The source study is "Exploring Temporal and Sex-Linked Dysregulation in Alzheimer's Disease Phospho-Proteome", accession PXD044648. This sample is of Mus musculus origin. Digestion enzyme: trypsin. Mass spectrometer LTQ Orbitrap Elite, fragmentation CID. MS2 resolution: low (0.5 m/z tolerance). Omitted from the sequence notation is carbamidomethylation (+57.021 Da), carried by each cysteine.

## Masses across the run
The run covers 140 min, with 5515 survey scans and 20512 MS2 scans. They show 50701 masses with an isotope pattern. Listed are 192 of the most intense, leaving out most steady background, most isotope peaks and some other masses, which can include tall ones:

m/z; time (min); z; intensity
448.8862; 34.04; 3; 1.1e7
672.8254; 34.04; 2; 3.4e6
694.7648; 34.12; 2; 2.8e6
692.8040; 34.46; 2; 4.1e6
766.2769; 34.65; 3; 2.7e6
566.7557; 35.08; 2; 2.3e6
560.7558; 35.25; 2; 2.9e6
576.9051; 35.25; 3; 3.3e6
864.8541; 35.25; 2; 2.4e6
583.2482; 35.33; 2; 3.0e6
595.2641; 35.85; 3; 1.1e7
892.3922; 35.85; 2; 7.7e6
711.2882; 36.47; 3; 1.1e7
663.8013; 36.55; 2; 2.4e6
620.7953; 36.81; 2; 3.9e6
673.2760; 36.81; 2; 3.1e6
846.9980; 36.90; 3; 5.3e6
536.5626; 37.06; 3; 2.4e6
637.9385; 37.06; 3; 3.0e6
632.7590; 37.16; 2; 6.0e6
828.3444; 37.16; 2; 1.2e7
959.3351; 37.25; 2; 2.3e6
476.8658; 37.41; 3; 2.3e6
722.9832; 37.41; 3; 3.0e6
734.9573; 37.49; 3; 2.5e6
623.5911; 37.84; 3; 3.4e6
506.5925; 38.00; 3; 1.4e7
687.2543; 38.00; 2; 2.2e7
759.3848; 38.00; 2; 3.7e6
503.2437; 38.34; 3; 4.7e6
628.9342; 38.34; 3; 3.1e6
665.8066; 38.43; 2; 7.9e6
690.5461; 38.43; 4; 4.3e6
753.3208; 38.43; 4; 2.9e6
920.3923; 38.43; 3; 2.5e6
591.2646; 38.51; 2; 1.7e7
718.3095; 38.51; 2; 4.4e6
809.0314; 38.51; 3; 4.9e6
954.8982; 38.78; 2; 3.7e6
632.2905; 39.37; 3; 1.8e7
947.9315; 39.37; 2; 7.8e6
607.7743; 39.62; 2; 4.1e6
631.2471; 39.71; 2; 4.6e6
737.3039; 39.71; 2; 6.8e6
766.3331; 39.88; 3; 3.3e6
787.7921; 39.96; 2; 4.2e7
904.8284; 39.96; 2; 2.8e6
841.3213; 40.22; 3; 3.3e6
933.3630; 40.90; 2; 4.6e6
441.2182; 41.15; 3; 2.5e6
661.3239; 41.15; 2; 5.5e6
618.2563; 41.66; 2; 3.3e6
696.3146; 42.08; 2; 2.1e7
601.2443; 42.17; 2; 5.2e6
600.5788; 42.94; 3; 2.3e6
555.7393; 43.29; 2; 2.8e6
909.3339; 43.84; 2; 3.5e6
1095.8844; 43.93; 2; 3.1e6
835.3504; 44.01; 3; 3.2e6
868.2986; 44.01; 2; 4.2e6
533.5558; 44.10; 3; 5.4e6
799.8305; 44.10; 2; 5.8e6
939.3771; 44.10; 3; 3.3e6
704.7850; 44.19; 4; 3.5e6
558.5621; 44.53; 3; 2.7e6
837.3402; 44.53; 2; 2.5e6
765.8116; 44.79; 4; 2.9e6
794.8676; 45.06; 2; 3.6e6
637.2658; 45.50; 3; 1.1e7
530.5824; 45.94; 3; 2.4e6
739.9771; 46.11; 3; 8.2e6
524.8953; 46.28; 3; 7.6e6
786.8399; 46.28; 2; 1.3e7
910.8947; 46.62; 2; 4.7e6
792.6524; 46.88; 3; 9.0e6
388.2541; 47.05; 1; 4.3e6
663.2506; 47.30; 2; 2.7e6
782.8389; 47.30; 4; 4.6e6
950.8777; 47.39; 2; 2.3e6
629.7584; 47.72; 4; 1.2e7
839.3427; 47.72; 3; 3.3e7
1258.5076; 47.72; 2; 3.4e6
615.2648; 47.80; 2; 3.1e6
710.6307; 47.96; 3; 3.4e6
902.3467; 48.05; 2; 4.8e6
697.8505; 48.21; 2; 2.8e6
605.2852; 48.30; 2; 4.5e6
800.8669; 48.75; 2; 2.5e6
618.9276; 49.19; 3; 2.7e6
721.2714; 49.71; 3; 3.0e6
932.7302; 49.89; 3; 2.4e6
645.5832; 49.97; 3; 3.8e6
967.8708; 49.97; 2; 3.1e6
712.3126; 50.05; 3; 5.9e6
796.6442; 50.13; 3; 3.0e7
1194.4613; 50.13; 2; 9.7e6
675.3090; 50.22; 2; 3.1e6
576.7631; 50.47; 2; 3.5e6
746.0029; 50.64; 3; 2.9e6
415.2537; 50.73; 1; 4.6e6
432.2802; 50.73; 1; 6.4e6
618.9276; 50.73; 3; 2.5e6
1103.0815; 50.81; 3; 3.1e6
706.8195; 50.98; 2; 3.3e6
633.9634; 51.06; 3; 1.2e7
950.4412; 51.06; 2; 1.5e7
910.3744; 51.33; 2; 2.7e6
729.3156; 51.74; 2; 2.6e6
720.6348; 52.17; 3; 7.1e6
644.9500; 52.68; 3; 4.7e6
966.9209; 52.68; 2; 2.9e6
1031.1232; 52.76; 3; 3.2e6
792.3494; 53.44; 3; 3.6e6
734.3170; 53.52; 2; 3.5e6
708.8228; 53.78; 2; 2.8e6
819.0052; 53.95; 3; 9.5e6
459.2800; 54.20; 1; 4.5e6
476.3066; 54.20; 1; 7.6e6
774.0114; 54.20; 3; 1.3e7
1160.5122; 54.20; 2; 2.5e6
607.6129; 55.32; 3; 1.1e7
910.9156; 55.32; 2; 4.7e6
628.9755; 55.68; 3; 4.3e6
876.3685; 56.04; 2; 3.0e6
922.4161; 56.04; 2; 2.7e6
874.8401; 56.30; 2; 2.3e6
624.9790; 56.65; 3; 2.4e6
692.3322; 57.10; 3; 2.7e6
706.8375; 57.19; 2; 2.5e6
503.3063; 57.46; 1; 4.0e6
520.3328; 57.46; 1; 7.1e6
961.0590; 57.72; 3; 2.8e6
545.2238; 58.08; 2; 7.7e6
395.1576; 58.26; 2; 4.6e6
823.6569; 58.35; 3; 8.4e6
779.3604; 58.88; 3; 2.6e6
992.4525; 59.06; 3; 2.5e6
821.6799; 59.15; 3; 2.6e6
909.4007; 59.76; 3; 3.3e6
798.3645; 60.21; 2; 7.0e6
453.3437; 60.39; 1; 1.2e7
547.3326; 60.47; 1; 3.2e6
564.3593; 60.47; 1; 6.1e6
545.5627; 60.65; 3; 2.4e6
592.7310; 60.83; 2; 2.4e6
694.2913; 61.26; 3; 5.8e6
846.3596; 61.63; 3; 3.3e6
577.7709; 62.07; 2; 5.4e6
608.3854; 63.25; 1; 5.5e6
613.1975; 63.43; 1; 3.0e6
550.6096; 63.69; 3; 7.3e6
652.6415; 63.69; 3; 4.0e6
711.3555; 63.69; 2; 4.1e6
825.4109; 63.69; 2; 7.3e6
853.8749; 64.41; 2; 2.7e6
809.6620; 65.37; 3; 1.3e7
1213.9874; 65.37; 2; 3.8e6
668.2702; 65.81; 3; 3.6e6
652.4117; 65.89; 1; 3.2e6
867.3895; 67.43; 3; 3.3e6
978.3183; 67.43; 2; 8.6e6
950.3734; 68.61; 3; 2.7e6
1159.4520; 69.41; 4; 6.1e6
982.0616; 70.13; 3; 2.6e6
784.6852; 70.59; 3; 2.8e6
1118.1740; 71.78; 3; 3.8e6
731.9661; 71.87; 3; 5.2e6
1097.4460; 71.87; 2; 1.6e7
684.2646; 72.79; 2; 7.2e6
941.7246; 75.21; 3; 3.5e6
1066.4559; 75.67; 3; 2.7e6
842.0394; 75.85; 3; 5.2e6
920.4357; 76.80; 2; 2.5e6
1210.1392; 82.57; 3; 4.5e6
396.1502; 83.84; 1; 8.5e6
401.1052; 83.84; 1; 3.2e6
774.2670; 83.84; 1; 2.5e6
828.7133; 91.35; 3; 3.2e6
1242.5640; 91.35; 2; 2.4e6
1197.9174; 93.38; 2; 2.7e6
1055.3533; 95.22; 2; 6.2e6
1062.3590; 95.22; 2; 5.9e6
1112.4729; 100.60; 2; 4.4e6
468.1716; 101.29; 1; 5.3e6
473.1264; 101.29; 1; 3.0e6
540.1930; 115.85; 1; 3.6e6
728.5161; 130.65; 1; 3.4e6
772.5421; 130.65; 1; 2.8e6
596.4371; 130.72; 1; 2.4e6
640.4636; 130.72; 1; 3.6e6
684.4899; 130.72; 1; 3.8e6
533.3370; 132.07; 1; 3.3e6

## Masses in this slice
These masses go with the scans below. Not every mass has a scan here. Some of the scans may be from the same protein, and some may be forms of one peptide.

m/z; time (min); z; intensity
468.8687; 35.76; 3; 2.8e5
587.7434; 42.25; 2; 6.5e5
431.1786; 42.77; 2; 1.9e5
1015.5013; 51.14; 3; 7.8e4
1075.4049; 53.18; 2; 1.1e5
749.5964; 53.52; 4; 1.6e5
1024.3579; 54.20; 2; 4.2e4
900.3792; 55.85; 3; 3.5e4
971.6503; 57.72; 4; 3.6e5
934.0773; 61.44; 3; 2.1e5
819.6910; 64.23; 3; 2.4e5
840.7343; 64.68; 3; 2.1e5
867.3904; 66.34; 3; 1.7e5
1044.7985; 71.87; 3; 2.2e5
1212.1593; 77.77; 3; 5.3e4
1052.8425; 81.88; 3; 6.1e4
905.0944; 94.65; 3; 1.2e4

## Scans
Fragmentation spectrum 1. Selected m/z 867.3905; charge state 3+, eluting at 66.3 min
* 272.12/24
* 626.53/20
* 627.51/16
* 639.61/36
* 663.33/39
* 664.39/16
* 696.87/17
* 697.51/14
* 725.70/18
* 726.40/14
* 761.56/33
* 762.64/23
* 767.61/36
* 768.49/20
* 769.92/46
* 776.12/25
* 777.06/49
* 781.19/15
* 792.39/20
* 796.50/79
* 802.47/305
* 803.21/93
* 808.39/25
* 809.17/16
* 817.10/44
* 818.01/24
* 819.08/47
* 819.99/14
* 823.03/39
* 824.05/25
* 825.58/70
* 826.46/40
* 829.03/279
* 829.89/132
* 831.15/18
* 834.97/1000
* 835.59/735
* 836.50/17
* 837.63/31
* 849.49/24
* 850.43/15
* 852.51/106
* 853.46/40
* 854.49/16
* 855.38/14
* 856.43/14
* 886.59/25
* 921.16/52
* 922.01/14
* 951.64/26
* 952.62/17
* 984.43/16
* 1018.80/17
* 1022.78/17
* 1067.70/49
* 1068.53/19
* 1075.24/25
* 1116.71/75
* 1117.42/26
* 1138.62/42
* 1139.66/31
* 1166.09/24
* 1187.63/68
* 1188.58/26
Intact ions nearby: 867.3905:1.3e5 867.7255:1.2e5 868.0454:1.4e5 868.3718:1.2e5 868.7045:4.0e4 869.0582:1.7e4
Putative peptide: KGS(ph)SEES(ph)VDEDRGLVPEPLPTAK [35%]; KGS(ph)S(ph)EESVDEDRGLVPEPLPTAK [35%]; KGSS(ph)EES(ph)VDEDRGLVPEPLPTAK [25%]
The site of the modification is ambiguous.
From: Ankyrin-2 (Ank2, Q8C8R3)
Interpreted peaks (first sequence): 852.51 y(8); 951.64 y(9); 639.61 y(12)²⁺; 835.59 y(8)-NH3; 1187.63 y(22)-H3PO4²⁺; 834.97 prec-H3PO4³⁺; 836.50 y(8)-NH3 13C; 853.46 y(8) 13C; 952.62 y(9) 13C

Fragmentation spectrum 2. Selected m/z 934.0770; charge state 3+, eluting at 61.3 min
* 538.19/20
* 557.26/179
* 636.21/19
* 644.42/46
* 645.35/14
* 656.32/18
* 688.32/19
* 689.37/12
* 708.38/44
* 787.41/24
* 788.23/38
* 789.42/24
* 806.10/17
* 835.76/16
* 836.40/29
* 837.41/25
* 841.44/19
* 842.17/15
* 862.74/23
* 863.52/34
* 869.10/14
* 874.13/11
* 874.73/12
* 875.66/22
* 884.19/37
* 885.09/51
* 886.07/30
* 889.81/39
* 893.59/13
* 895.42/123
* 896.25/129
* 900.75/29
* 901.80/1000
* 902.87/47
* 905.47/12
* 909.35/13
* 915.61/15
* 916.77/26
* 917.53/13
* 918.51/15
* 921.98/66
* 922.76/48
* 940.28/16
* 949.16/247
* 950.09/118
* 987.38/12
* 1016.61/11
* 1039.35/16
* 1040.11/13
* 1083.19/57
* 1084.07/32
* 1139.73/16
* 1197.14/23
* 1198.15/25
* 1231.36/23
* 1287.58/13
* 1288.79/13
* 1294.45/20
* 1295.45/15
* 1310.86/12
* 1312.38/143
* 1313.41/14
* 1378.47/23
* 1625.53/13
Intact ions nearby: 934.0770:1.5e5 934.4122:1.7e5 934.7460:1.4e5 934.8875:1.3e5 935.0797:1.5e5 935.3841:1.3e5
Putative peptide: T(ph)PEDIST(ph)PPEGTKPCLQTPVTSER [80%]; T(ph)PEDIS(ph)TPPEGTKPCLQTPVTSER [20%]
The site of the modification is ambiguous.
From: Ankyrin-2 (Ank2, Q8C8R3)
Interpreted peaks (first sequence): 787.41 y(14)²⁺; 900.75 y(16)²⁺; 949.16 y(17)²⁺; 1083.19 y(19)²⁺; 901.80 prec-H3PO4³⁺

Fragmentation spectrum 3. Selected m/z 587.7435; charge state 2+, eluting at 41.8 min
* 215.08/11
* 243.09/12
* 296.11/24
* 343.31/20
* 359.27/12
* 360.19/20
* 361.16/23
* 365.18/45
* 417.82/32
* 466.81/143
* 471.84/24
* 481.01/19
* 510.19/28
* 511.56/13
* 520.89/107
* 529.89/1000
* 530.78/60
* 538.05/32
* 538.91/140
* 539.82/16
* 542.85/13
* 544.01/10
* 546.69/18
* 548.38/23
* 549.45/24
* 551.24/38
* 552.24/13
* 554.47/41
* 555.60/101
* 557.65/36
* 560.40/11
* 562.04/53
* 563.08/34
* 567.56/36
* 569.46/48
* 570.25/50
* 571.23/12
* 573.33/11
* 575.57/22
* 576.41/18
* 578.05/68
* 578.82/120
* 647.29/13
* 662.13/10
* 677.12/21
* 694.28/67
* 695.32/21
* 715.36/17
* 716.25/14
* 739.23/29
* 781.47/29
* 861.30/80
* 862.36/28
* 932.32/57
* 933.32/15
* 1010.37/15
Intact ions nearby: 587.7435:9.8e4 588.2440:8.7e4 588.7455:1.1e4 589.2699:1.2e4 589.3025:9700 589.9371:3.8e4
Putative peptide: EIAS(ph)PSS(ph)PVK [95%]
From: Ankyrin-2 (Ank2, Q8C8R3)
Interpreted peaks: 343.31 y(3); 510.19 y(4); 694.28 y(6); 861.30 y(7); 932.32 y(8); 466.81 y(8)²⁺; 578.05 b(5); 417.82 y(8)-H3PO4²⁺; 296.11 b(3)-H2O; 538.91 prec-H3PO4²⁺; 578.82 prec-H2O²⁺; 695.32 y(6) 13C; 862.36 y(7) 13C; 933.32 y(8) 13C

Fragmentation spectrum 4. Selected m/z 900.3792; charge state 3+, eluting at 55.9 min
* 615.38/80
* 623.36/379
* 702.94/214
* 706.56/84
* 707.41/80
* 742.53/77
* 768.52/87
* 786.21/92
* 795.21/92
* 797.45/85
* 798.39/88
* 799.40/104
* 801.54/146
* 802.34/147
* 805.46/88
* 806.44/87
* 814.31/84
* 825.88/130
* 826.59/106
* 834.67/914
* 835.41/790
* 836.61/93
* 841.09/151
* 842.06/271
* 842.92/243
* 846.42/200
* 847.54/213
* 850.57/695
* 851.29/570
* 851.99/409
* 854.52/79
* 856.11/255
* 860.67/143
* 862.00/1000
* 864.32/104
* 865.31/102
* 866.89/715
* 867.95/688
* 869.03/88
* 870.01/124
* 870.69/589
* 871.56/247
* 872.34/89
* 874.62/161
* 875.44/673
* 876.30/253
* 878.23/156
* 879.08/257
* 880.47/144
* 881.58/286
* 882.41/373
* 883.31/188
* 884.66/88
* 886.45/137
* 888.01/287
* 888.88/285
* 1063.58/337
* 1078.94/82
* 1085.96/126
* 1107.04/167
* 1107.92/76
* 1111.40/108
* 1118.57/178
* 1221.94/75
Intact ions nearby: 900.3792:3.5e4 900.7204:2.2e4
Putative peptide: QETQS(ph)PTM(ox)SPLASPPSS(ph)PPHYQR [30%]; QETQSPTM(ox)SPLAS(ph)PPSS(ph)PPHYQR [20%]; QETQS(ph)PTM(ox)SPLASPPS(ph)SPPHYQR [10%]; QETQSPTM(ox)SPLAS(ph)PPS(ph)SPPHYQR [5%]
The site of the modification is ambiguous.
From: RalBP1-associated Eps domain-containing protein 2 (Reps2, Q80XA6), if the peptide is right
Interpreted peaks (first sequence): 797.45 y(6); 623.36 y(10)²⁺; 851.29 y(15)²⁺; 1107.04 y(19)²⁺; 1221.94 y(21)²⁺; 875.44 y(16)-H3PO4²⁺

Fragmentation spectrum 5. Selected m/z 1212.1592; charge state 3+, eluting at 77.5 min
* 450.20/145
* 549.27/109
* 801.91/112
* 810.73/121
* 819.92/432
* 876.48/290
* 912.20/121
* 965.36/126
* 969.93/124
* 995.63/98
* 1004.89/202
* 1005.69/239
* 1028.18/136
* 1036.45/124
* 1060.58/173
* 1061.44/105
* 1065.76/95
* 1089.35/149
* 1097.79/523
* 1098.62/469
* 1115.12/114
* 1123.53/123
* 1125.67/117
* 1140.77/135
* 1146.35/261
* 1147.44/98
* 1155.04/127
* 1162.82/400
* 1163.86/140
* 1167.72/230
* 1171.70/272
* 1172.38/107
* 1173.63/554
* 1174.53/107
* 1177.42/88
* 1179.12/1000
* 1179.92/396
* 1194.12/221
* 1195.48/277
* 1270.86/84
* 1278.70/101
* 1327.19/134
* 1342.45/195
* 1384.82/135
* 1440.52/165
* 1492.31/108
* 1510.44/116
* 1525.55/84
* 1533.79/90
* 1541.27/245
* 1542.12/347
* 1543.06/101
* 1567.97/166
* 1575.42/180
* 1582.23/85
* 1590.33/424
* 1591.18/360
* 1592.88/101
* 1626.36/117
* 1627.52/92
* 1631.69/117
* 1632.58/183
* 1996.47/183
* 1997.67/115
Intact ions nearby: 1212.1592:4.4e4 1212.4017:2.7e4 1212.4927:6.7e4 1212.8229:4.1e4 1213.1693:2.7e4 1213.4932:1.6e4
Putative peptide: LSQTAS(ph)EDS(ph)DVFGEADAIQNN(deam)GTSAEDTAVTDSK [75%]; LSQTAS(ph)EDS(ph)DVFGEADAIQN(deam)NGTSAEDTAVTDSK [15%]
From: Myelin basic protein (Mbp, P04370)
Interpreted peaks (first sequence): 450.20 y(4); 549.27 y(5); 965.36 y(9); 1036.45 y(10); 1123.53 y(11); 1510.44 y(15); 819.92 y(16)²⁺; 876.48 y(17)²⁺; 969.93 y(19)²⁺; 1004.89 y(20)²⁺; 1097.79 y(22)²⁺; 1171.70 y(23)²⁺; 1278.70 y(25)²⁺; 1567.97 y(29)²⁺; 1440.52 b(12); 1060.58 y(21)-H2O²⁺; 1195.48 b(11)-H3PO4; 1342.45 b(12)-H3PO4; 912.20 y(18)²⁺ or b(8); 1177.42 b(21)²⁺ or b(10)-NH3; 1179.12 prec-H3PO4³⁺

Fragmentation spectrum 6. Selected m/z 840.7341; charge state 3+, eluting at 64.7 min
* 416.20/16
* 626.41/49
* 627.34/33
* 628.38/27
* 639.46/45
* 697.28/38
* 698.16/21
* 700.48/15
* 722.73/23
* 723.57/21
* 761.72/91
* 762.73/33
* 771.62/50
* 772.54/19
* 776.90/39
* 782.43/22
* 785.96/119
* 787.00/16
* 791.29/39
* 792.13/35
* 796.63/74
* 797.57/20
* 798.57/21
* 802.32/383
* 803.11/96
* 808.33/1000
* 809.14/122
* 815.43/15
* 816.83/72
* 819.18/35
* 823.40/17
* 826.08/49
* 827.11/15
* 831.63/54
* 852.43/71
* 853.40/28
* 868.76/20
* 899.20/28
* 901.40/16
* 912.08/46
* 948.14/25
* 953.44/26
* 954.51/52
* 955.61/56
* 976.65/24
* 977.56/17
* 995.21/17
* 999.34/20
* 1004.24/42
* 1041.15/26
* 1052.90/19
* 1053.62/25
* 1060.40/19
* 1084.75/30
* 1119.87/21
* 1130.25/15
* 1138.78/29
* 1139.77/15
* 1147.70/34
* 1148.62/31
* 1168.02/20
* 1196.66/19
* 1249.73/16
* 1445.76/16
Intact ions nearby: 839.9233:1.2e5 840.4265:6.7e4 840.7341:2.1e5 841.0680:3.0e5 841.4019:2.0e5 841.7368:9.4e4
Putative peptide: KGS(ph)SEESVDEDRGLVPEPLPTAK [60%]; KGSS(ph)EESVDEDRGLVPEPLPTAK [35%]
The site of the modification is ambiguous.
From: Ankyrin-2 (Ank2, Q8C8R3)
Interpreted peaks (first sequence): 626.41 y(6); 852.43 y(8); 639.46 y(12)²⁺; 761.72 y(14)²⁺; 819.18 y(15)²⁺; 868.76 y(16)²⁺; 912.08 y(17)²⁺; 976.65 y(18)²⁺; 1041.15 y(19)²⁺; 1084.75 y(20)²⁺; 999.34 b(9); 1147.70 y(22)-H3PO4²⁺; 901.40 b(9)-H3PO4; 899.20 b(17)-H3PO4²⁺; 1004.24 b(19)-H3PO4²⁺; 1138.78 b(22)-H3PO4²⁺; 808.33 prec-H3PO4³⁺; 853.40 y(8) 13C

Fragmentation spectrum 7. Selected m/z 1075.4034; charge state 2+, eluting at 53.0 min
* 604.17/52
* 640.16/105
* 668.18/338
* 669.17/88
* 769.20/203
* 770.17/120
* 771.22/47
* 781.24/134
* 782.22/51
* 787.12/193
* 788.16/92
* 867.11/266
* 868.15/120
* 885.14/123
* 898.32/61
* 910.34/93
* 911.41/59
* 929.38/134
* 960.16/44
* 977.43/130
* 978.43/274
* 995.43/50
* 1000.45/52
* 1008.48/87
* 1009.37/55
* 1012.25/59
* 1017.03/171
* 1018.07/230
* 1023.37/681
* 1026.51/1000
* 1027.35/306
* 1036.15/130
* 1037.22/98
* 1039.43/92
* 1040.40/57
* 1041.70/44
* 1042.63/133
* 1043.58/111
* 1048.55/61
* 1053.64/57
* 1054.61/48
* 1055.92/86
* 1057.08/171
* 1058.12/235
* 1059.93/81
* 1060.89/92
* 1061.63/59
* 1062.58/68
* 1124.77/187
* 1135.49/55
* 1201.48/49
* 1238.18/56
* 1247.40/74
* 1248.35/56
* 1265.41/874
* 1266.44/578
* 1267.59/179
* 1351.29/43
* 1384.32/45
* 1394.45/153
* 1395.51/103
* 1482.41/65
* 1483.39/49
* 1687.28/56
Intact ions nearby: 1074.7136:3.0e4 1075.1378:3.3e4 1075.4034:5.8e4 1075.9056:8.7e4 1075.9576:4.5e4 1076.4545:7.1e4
Putative peptide: ES(ph)ESDQEPEEEIGM(ox)TSEK [55%]; ESES(ph)DQEPEEEIGM(ox)TSEK [35%]
The site of the modification is ambiguous.
From: Ankyrin-2 (Ank2, Q8C8R3)
Interpreted peaks (first sequence): 668.18 y(6); 781.24 y(7); 910.34 y(8); 1039.43 y(9); 1265.41 y(11); 1394.45 y(12); 885.14 b(7); 1482.41 b(12); 1247.40 y(11)-H2O; 787.12 b(7)-H3PO4; 867.11 b(7)-H2O; 1351.29 b(11)-H2O; 1384.32 b(12)-H3PO4; 1026.51 prec-H3PO4²⁺; 669.17 y(6) 13C; 782.22 y(7) 13C; 788.16 b(7)-H3PO4 13C; 911.41 y(8) 13C; 1040.40 y(9) 13C; 1266.44 y(11) 13C; 1395.51 y(12) 13C; 1483.39 b(12) 13C

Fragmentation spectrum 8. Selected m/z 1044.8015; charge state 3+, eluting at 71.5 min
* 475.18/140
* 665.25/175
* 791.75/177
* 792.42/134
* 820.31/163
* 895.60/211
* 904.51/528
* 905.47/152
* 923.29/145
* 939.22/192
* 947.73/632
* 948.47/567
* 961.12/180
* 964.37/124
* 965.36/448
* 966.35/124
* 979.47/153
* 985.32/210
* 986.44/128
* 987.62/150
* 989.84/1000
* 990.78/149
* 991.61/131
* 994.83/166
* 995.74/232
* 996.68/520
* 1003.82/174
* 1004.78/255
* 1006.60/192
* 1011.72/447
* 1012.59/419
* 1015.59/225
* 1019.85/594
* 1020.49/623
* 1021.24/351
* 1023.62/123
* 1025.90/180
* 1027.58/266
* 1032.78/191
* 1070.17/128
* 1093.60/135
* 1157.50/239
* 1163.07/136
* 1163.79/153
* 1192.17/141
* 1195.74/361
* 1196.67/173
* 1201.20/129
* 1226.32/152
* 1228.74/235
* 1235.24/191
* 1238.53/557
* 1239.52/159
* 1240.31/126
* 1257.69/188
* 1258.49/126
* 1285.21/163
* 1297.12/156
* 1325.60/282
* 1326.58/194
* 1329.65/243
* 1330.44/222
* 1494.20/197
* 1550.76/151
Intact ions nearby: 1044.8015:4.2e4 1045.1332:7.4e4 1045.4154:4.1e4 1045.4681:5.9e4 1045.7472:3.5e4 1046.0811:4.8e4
Putative peptide: QVVEYYASQGISPGAPRPST(ph)PAMTPSPS(ph)P [25%]; QVVEYYASQGISPGAPRPST(ph)PAMTPS(ph)PSP [25%]; QVVEYYASQGISPGAPRPS(ph)TPAMTPSPS(ph)P [15%]; QVVEYYASQGISPGAPRPS(ph)TPAMTPS(ph)PSP [15%]
The site of the modification is ambiguous.
From: Copine-6 (Cpne6, Q9Z140), if the peptide is right
Interpreted peaks (first sequence): 665.25 y(6); 964.37 y(9); 1329.65 y(12); 791.75 y(14)²⁺; 904.51 y(17)²⁺; 947.73 y(18)²⁺; 1004.78 y(19)²⁺; 1032.78 y(20)²⁺; 1257.69 y(24)²⁺; 1238.53 b(11); 1325.60 b(12); 1550.76 b(15); 994.83 b(19)²⁺; 1285.21 b(24)²⁺; 1011.72 prec-H3PO4³⁺; 1239.52 b(11) 13C; 1326.58 b(12) 13C

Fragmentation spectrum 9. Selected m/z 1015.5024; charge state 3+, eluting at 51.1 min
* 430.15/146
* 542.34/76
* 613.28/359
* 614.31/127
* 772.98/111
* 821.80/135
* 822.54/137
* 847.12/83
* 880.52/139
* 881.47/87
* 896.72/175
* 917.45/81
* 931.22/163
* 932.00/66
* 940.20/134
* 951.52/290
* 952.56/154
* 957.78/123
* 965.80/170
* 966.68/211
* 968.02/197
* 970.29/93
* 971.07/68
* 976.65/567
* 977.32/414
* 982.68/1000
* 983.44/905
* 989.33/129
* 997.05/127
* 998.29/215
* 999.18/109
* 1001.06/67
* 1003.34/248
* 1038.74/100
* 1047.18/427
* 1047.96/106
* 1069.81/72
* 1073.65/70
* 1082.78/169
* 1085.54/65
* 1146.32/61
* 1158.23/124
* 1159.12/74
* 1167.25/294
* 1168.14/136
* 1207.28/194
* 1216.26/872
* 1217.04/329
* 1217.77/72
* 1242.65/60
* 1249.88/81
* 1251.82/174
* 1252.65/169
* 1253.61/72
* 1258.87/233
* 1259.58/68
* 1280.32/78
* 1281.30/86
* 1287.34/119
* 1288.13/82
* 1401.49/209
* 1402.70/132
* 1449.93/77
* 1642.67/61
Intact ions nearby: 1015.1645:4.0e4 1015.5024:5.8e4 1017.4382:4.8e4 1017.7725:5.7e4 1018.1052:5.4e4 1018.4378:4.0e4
Putative peptide: KAEAAAAPAVAPGPAQPGHVS(ph)PTPATTSPGEK as its M+1 isotope [65%]; KAEAAAAPAVAPGPAQPGHVSPTPATTS(ph)PGEK as its M+1 isotope [15%]; KAEAAAAPAVAPGPAQPGHVSPT(ph)PATTSPGEK as its M+1 isotope [5%]
The site of the modification is ambiguous.
From: Numb-like protein (Numbl, O08919)
Interpreted peaks (first sequence): 430.15 y(4); 1085.54 y(11); 1642.67 y(16); 821.80 y(16)²⁺; 1047.18 y(21)²⁺; 1082.78 y(22)²⁺; 1216.26 y(25)²⁺; 1251.82 y(26)²⁺; 1287.34 y(27)²⁺; 542.34 b(6); 613.28 b(7); 880.52 b(10); 951.52 b(11); 847.12 b(19)²⁺; 896.72 b(20)²⁺; 1073.65 y(22)-H2O²⁺; 1207.28 y(25)-H2O²⁺; 1242.65 y(26)-H2O²⁺; 931.22 b(21)-H3PO4²⁺; 1258.87 b(28)-H3PO4²⁺; 772.98 y(16)-H3PO4²⁺ or y(24)-H2O³⁺; 966.68 b(31)³⁺ or y(31)-H2O³⁺; 998.29 y(20)²⁺ or y(21)-H3PO4²⁺; 982.68 prec-H3PO4³⁺; 614.31 b(7) 13C; 881.47 b(10) 13C; 952.56 b(11) 13C

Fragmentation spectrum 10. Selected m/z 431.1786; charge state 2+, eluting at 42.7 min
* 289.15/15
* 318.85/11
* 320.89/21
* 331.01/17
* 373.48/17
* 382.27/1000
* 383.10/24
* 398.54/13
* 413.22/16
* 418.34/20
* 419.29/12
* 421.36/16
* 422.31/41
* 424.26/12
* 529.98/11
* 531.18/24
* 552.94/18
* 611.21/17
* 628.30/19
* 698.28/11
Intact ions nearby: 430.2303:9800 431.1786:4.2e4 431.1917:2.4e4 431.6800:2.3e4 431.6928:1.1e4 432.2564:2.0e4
Putative peptide: YS(ph)LEGGR [65%]
From: Ankyrin-2 (Ank2, Q8C8R3), if the peptide is right
Interpreted peaks: 531.18 y(5); 382.27 prec-H3PO4²⁺; 422.31 prec-H2O²⁺

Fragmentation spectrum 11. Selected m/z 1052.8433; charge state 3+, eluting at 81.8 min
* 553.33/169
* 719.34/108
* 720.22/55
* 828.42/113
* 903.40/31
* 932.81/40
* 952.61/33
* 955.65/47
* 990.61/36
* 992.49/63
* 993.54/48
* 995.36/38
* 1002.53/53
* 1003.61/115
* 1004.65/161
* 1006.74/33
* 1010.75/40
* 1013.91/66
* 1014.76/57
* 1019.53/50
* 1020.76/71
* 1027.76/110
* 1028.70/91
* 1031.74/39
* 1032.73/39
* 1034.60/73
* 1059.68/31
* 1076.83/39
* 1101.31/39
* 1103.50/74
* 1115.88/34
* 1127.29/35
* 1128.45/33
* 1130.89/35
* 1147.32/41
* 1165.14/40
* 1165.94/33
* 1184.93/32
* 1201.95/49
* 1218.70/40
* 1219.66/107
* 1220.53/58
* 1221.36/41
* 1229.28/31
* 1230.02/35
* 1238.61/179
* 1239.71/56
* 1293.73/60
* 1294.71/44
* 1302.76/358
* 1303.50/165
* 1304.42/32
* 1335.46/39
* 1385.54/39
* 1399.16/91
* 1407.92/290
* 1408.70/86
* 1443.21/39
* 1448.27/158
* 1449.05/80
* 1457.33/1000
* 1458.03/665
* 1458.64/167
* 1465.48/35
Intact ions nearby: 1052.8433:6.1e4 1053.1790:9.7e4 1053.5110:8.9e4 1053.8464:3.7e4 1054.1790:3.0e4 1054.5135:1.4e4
Putative peptide: VQPPSPLPSSIDSNSS(ph)PEEATQFQPIVPK [55%]; VQPPSPLPSSIDSNS(ph)SPEEATQFQPIVPK [20%]; VQPPSPLPSSIDS(ph)NSSPEEATQFQPIVPK [10%]
The site of the modification is ambiguous.
From: Ankyrin-2 (Ank2, Q8C8R3)
Interpreted peaks (first sequence): 553.33 y(5); 828.42 y(7); 1027.76 y(18)²⁺; 1219.66 y(22)²⁺; 719.34 b(7); 903.40 b(9); 990.61 b(10); 1103.50 b(11); 1218.70 b(12); 1165.14 b(22)²⁺; 1238.61 b(23)²⁺; 1302.76 b(24)²⁺; 1457.33 b(27)²⁺; 1448.27 b(27)-H2O²⁺; 720.22 b(7) 13C

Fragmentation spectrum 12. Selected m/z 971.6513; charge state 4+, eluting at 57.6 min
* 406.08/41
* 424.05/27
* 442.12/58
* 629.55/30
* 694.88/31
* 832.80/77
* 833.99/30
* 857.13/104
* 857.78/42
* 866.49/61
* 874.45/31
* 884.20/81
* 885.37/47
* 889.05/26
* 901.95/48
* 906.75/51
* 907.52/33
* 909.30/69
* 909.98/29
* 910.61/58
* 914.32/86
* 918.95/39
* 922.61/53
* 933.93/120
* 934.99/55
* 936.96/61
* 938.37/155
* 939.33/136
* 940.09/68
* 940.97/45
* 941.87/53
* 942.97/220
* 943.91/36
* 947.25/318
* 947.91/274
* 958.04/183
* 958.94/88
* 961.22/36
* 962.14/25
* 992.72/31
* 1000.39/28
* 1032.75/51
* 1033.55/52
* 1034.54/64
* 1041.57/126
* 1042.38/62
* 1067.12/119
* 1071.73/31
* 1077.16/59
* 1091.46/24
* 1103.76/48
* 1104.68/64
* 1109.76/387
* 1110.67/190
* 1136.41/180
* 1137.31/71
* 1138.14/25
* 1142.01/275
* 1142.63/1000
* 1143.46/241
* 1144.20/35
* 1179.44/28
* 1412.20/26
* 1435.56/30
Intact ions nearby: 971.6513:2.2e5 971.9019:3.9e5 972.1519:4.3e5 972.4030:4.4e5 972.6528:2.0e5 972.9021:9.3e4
Putative peptide: ETTQPETCDGHGCETVS(ph)PSNSATPVSLGVQS(ph)PEHK [60%]; ETTQPETCDGHGCETVS(ph)PSNSAT(ph)PVSLGVQSPEHK [5%]; ETTQPETCDGHGCETVS(ph)PSNSATPVS(ph)LGVQSPEHK [5%]
The site of the modification is ambiguous.
From: Ankyrin-2 (Ank2, Q8C8R3), if the peptide is right
Interpreted peaks (first sequence): 958.04 y(18)²⁺; 1041.57 y(19)²⁺; 1067.12 y(29)³⁺; 1142.63 y(31)³⁺; 901.95 b(16)²⁺; 992.72 y(19)-H3PO4²⁺; 442.12 b(4)-H2O; 1109.76 y(30)³⁺ or y(31)-H3PO4³⁺; 947.25 prec-H3PO4⁴⁺

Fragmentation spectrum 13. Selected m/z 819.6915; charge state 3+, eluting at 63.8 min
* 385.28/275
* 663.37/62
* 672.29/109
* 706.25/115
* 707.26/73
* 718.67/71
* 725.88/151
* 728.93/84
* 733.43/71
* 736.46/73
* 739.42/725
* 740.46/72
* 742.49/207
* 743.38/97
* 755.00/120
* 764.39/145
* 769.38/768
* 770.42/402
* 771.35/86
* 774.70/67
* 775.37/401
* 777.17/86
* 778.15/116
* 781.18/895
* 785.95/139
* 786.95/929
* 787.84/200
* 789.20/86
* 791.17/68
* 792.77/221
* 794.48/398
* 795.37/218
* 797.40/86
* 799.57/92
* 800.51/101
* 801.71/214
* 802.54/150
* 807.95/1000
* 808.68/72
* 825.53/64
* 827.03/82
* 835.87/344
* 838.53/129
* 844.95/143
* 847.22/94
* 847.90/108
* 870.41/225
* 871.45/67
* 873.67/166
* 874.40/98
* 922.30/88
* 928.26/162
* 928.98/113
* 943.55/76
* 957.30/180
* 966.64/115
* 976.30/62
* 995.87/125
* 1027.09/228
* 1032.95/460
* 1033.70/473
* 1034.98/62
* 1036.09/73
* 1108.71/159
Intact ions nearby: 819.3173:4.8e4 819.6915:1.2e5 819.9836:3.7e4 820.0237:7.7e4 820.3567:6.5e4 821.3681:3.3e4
Putative peptide: DVATS(ph)PIS(ph)PTENNTTPPDALTR [40%]; DVAT(ph)SPIS(ph)PTENNTTPPDALTR [5%]; DVATS(ph)PISPT(ph)ENNTTPPDALTR [5%]
The site of the modification is ambiguous.
From: non-specific serine/threonine protein kinase (Pak1, G5E884), if the peptide is right
Interpreted peaks (first sequence): 672.29 y(6); 769.38 y(7); 385.28 y(7)²⁺; 870.41 y(8); 1036.09 y(18)²⁺; 764.39 b(7); 794.48 b(14)²⁺; 1034.98 b(19)²⁺; 943.55 y(17)-H2O²⁺; 835.87 b(15)-H2O²⁺; 786.95 prec-H3PO4³⁺; 770.42 y(7) 13C; 871.45 y(8) 13C

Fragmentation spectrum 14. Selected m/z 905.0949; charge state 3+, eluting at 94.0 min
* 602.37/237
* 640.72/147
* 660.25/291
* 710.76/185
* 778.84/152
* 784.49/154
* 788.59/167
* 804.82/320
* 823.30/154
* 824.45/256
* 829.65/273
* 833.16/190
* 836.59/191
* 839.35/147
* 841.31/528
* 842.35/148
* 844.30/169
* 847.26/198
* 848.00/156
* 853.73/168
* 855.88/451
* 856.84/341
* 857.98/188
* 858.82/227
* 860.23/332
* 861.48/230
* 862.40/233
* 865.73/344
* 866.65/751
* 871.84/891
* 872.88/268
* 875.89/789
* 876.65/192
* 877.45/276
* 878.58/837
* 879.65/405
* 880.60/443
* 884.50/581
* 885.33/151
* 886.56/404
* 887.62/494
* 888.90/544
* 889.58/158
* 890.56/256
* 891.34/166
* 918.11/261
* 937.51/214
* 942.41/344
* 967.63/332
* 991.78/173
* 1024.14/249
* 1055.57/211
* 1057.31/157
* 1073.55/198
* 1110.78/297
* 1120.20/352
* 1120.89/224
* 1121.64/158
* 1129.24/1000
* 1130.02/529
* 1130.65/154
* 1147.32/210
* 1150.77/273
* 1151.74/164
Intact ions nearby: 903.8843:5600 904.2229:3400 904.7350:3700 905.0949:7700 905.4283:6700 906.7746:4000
Putative peptide: ENVIPLLVTSNSDQFLTT(ph)PDGDEK as its M+1 isotope [45%]; EN(deam)VIPLLVTSNSDQFLTT(ph)PDGDEK [10%]; ENVIPLLVTSN(deam)SDQFLTT(ph)PDGDEK [10%]
The 1 Da shift has two readings: isotope or deamidation.
From: Transmembrane anterior posterior transformation protein 1 (Tapt1, Q4VBD2), if the peptide is right
Interpreted peaks (first sequence): 660.25 y(6); 841.31 y(7); 942.41 y(8); 1055.57 y(9); 918.11 y(16)²⁺; 967.63 y(17)²⁺; 1024.14 y(18)²⁺; 1129.24 y(20)²⁺; 878.58 b(8); 829.65 b(15)²⁺; 844.30 y(8)-H3PO4; 861.48 b(8)-NH3; 842.35 y(7) 13C; 879.65 b(8) 13C

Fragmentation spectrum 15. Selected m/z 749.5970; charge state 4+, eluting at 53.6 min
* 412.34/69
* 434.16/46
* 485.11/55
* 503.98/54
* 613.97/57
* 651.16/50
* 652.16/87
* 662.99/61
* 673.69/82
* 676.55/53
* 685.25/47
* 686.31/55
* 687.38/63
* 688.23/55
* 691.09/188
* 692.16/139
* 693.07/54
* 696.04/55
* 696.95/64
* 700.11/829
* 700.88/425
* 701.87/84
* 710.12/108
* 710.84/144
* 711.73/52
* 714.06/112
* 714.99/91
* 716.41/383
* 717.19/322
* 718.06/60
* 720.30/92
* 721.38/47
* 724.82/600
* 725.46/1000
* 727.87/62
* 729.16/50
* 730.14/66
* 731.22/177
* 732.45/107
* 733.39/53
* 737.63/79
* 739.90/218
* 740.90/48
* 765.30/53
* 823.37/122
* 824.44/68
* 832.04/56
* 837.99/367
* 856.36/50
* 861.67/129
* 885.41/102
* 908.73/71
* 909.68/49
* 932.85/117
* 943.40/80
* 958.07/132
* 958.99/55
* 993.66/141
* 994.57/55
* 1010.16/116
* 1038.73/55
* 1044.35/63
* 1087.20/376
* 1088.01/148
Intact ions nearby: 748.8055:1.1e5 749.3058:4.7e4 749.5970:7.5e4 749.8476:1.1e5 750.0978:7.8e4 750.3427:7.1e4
Putative peptide: AEAAAAPAVAPGPAQPGHVS(ph)PTPATTS(ph)PGEK [50%]; AEAAAAPAVAPGPAQPGHVSPT(ph)PATTS(ph)PGEK [15%]; AEAAAAPAVAPGPAQPGHVS(ph)PT(ph)PATTSPGEK [5%]; AEAAAAPAVAPGPAQPGHVS(ph)PTPATT(ph)SPGEK [5%]
The site of the modification is ambiguous.
From: Numb-like protein (Numbl, O08919), if the peptide is right
Interpreted peaks (first sequence): 716.41 y(13)²⁺; 1010.16 y(19)²⁺; 673.69 y(19)³⁺; 1087.20 y(21)²⁺; 837.99 y(25)³⁺; 885.41 y(27)³⁺; 485.11 b(6); 823.37 b(10); 861.67 y(26)³⁺ or y(16)²⁺; 725.46 prec-H3PO4⁴⁺; 824.44 b(10) 13C

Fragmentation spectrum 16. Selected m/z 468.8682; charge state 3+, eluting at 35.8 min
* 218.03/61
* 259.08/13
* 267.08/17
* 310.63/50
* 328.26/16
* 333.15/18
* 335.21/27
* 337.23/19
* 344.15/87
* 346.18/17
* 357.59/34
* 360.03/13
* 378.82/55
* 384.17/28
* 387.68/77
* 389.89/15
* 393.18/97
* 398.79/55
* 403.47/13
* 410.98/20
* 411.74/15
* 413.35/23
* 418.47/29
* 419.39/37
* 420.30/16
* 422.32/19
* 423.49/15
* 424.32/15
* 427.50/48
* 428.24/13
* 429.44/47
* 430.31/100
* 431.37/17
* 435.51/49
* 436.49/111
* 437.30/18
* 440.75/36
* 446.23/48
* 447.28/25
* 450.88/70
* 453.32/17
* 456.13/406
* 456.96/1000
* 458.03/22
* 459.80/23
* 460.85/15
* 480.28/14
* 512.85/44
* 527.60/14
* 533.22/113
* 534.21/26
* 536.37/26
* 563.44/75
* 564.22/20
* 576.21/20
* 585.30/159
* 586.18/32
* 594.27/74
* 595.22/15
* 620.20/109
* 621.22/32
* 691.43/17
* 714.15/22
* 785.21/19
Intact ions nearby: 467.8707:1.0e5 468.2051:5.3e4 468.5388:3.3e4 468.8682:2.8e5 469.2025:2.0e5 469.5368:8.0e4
Putative peptide: SKS(ph)ESDASSLDAK [65%]; S(ph)KSESDASSLDAK [25%]; SKSES(ph)DASSLDAK [10%]
The site of the modification is ambiguous.
From: Ankyrin-2 (Ank2, Q8C8R3)
Interpreted peaks (first sequence): 218.03 y(2); 446.23 y(4); 533.22 y(5); 620.20 y(6); 310.63 y(6)²⁺; 714.15 b(6); 357.59 b(6)²⁺; 393.18 b(7)²⁺; 594.27 b(11)²⁺; 344.15 b(7)-H3PO4²⁺; 387.68 b(8)-H3PO4²⁺; 585.30 b(11)-H2O²⁺; 534.21 y(5) 13C; 621.22 y(6) 13C

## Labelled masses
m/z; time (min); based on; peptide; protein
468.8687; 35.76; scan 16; SKS(ph)ESDASSLDAK (site uncertain); Ank2
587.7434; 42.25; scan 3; EIAS(ph)PSS(ph)PVK; Ank2
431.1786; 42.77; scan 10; YS(ph)LEGGR (uncertain); Ank2, if the peptide is right
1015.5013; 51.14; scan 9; KAEAAAAPAVAPGPAQPGHVS(ph)PTPATTSPGEK as its M+1 isotope (site uncertain); Numbl
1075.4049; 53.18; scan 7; ES(ph)ESDQEPEEEIGM(ox)TSEK (site uncertain); Ank2
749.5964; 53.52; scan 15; AEAAAAPAVAPGPAQPGHVS(ph)PTPATTS(ph)PGEK (only a guess); Numbl, if the peptide is right
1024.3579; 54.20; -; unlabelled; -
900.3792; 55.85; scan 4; QETQS(ph)PTM(ox)SPLASPPSS(ph)PPHYQR (only a guess); Reps2, if the peptide is right
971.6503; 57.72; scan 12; ETTQPETCDGHGCETVS(ph)PSNSATPVSLGVQS(ph)PEHK (uncertain); Ank2, if the peptide is right
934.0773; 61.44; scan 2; T(ph)PEDIST(ph)PPEGTKPCLQTPVTSER (site uncertain); Ank2
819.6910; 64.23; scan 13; DVATS(ph)PIS(ph)PTENNTTPPDALTR (only a guess); Pak1, if the peptide is right
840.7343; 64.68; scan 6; KGS(ph)SEESVDEDRGLVPEPLPTAK (site uncertain); Ank2
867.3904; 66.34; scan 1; KGS(ph)SEES(ph)VDEDRGLVPEPLPTAK (site uncertain); Ank2
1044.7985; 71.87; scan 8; QVVEYYASQGISPGAPRPST(ph)PAMTPSPS(ph)P (only a guess); Cpne6, if the peptide is right
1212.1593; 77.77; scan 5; LSQTAS(ph)EDS(ph)DVFGEADAIQNN(deam)GTSAEDTAVTDSK (uncertain); Mbp
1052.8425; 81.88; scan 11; VQPPSPLPSSIDSNSS(ph)PEEATQFQPIVPK (site uncertain); Ank2
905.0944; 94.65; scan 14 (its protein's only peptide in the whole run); ENVIPLLVTSNSDQFLTT(ph)PDGDEK as its M+1 isotope (only a guess); Tapt1, if the peptide is right (rests on one peptide)

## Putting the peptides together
- Scans 1, 2, 3, 6, 7, 11 and 16: 6 peptides of Ankyrin-2 (Ank2, Q8C8R3). These scans cover residues 1425-1442, 1697-1719, 2649-2677, 2821-2830, 3341-3353 and 3739-3762 of its 3898 residues. Scans 10 and 12 may belong here too.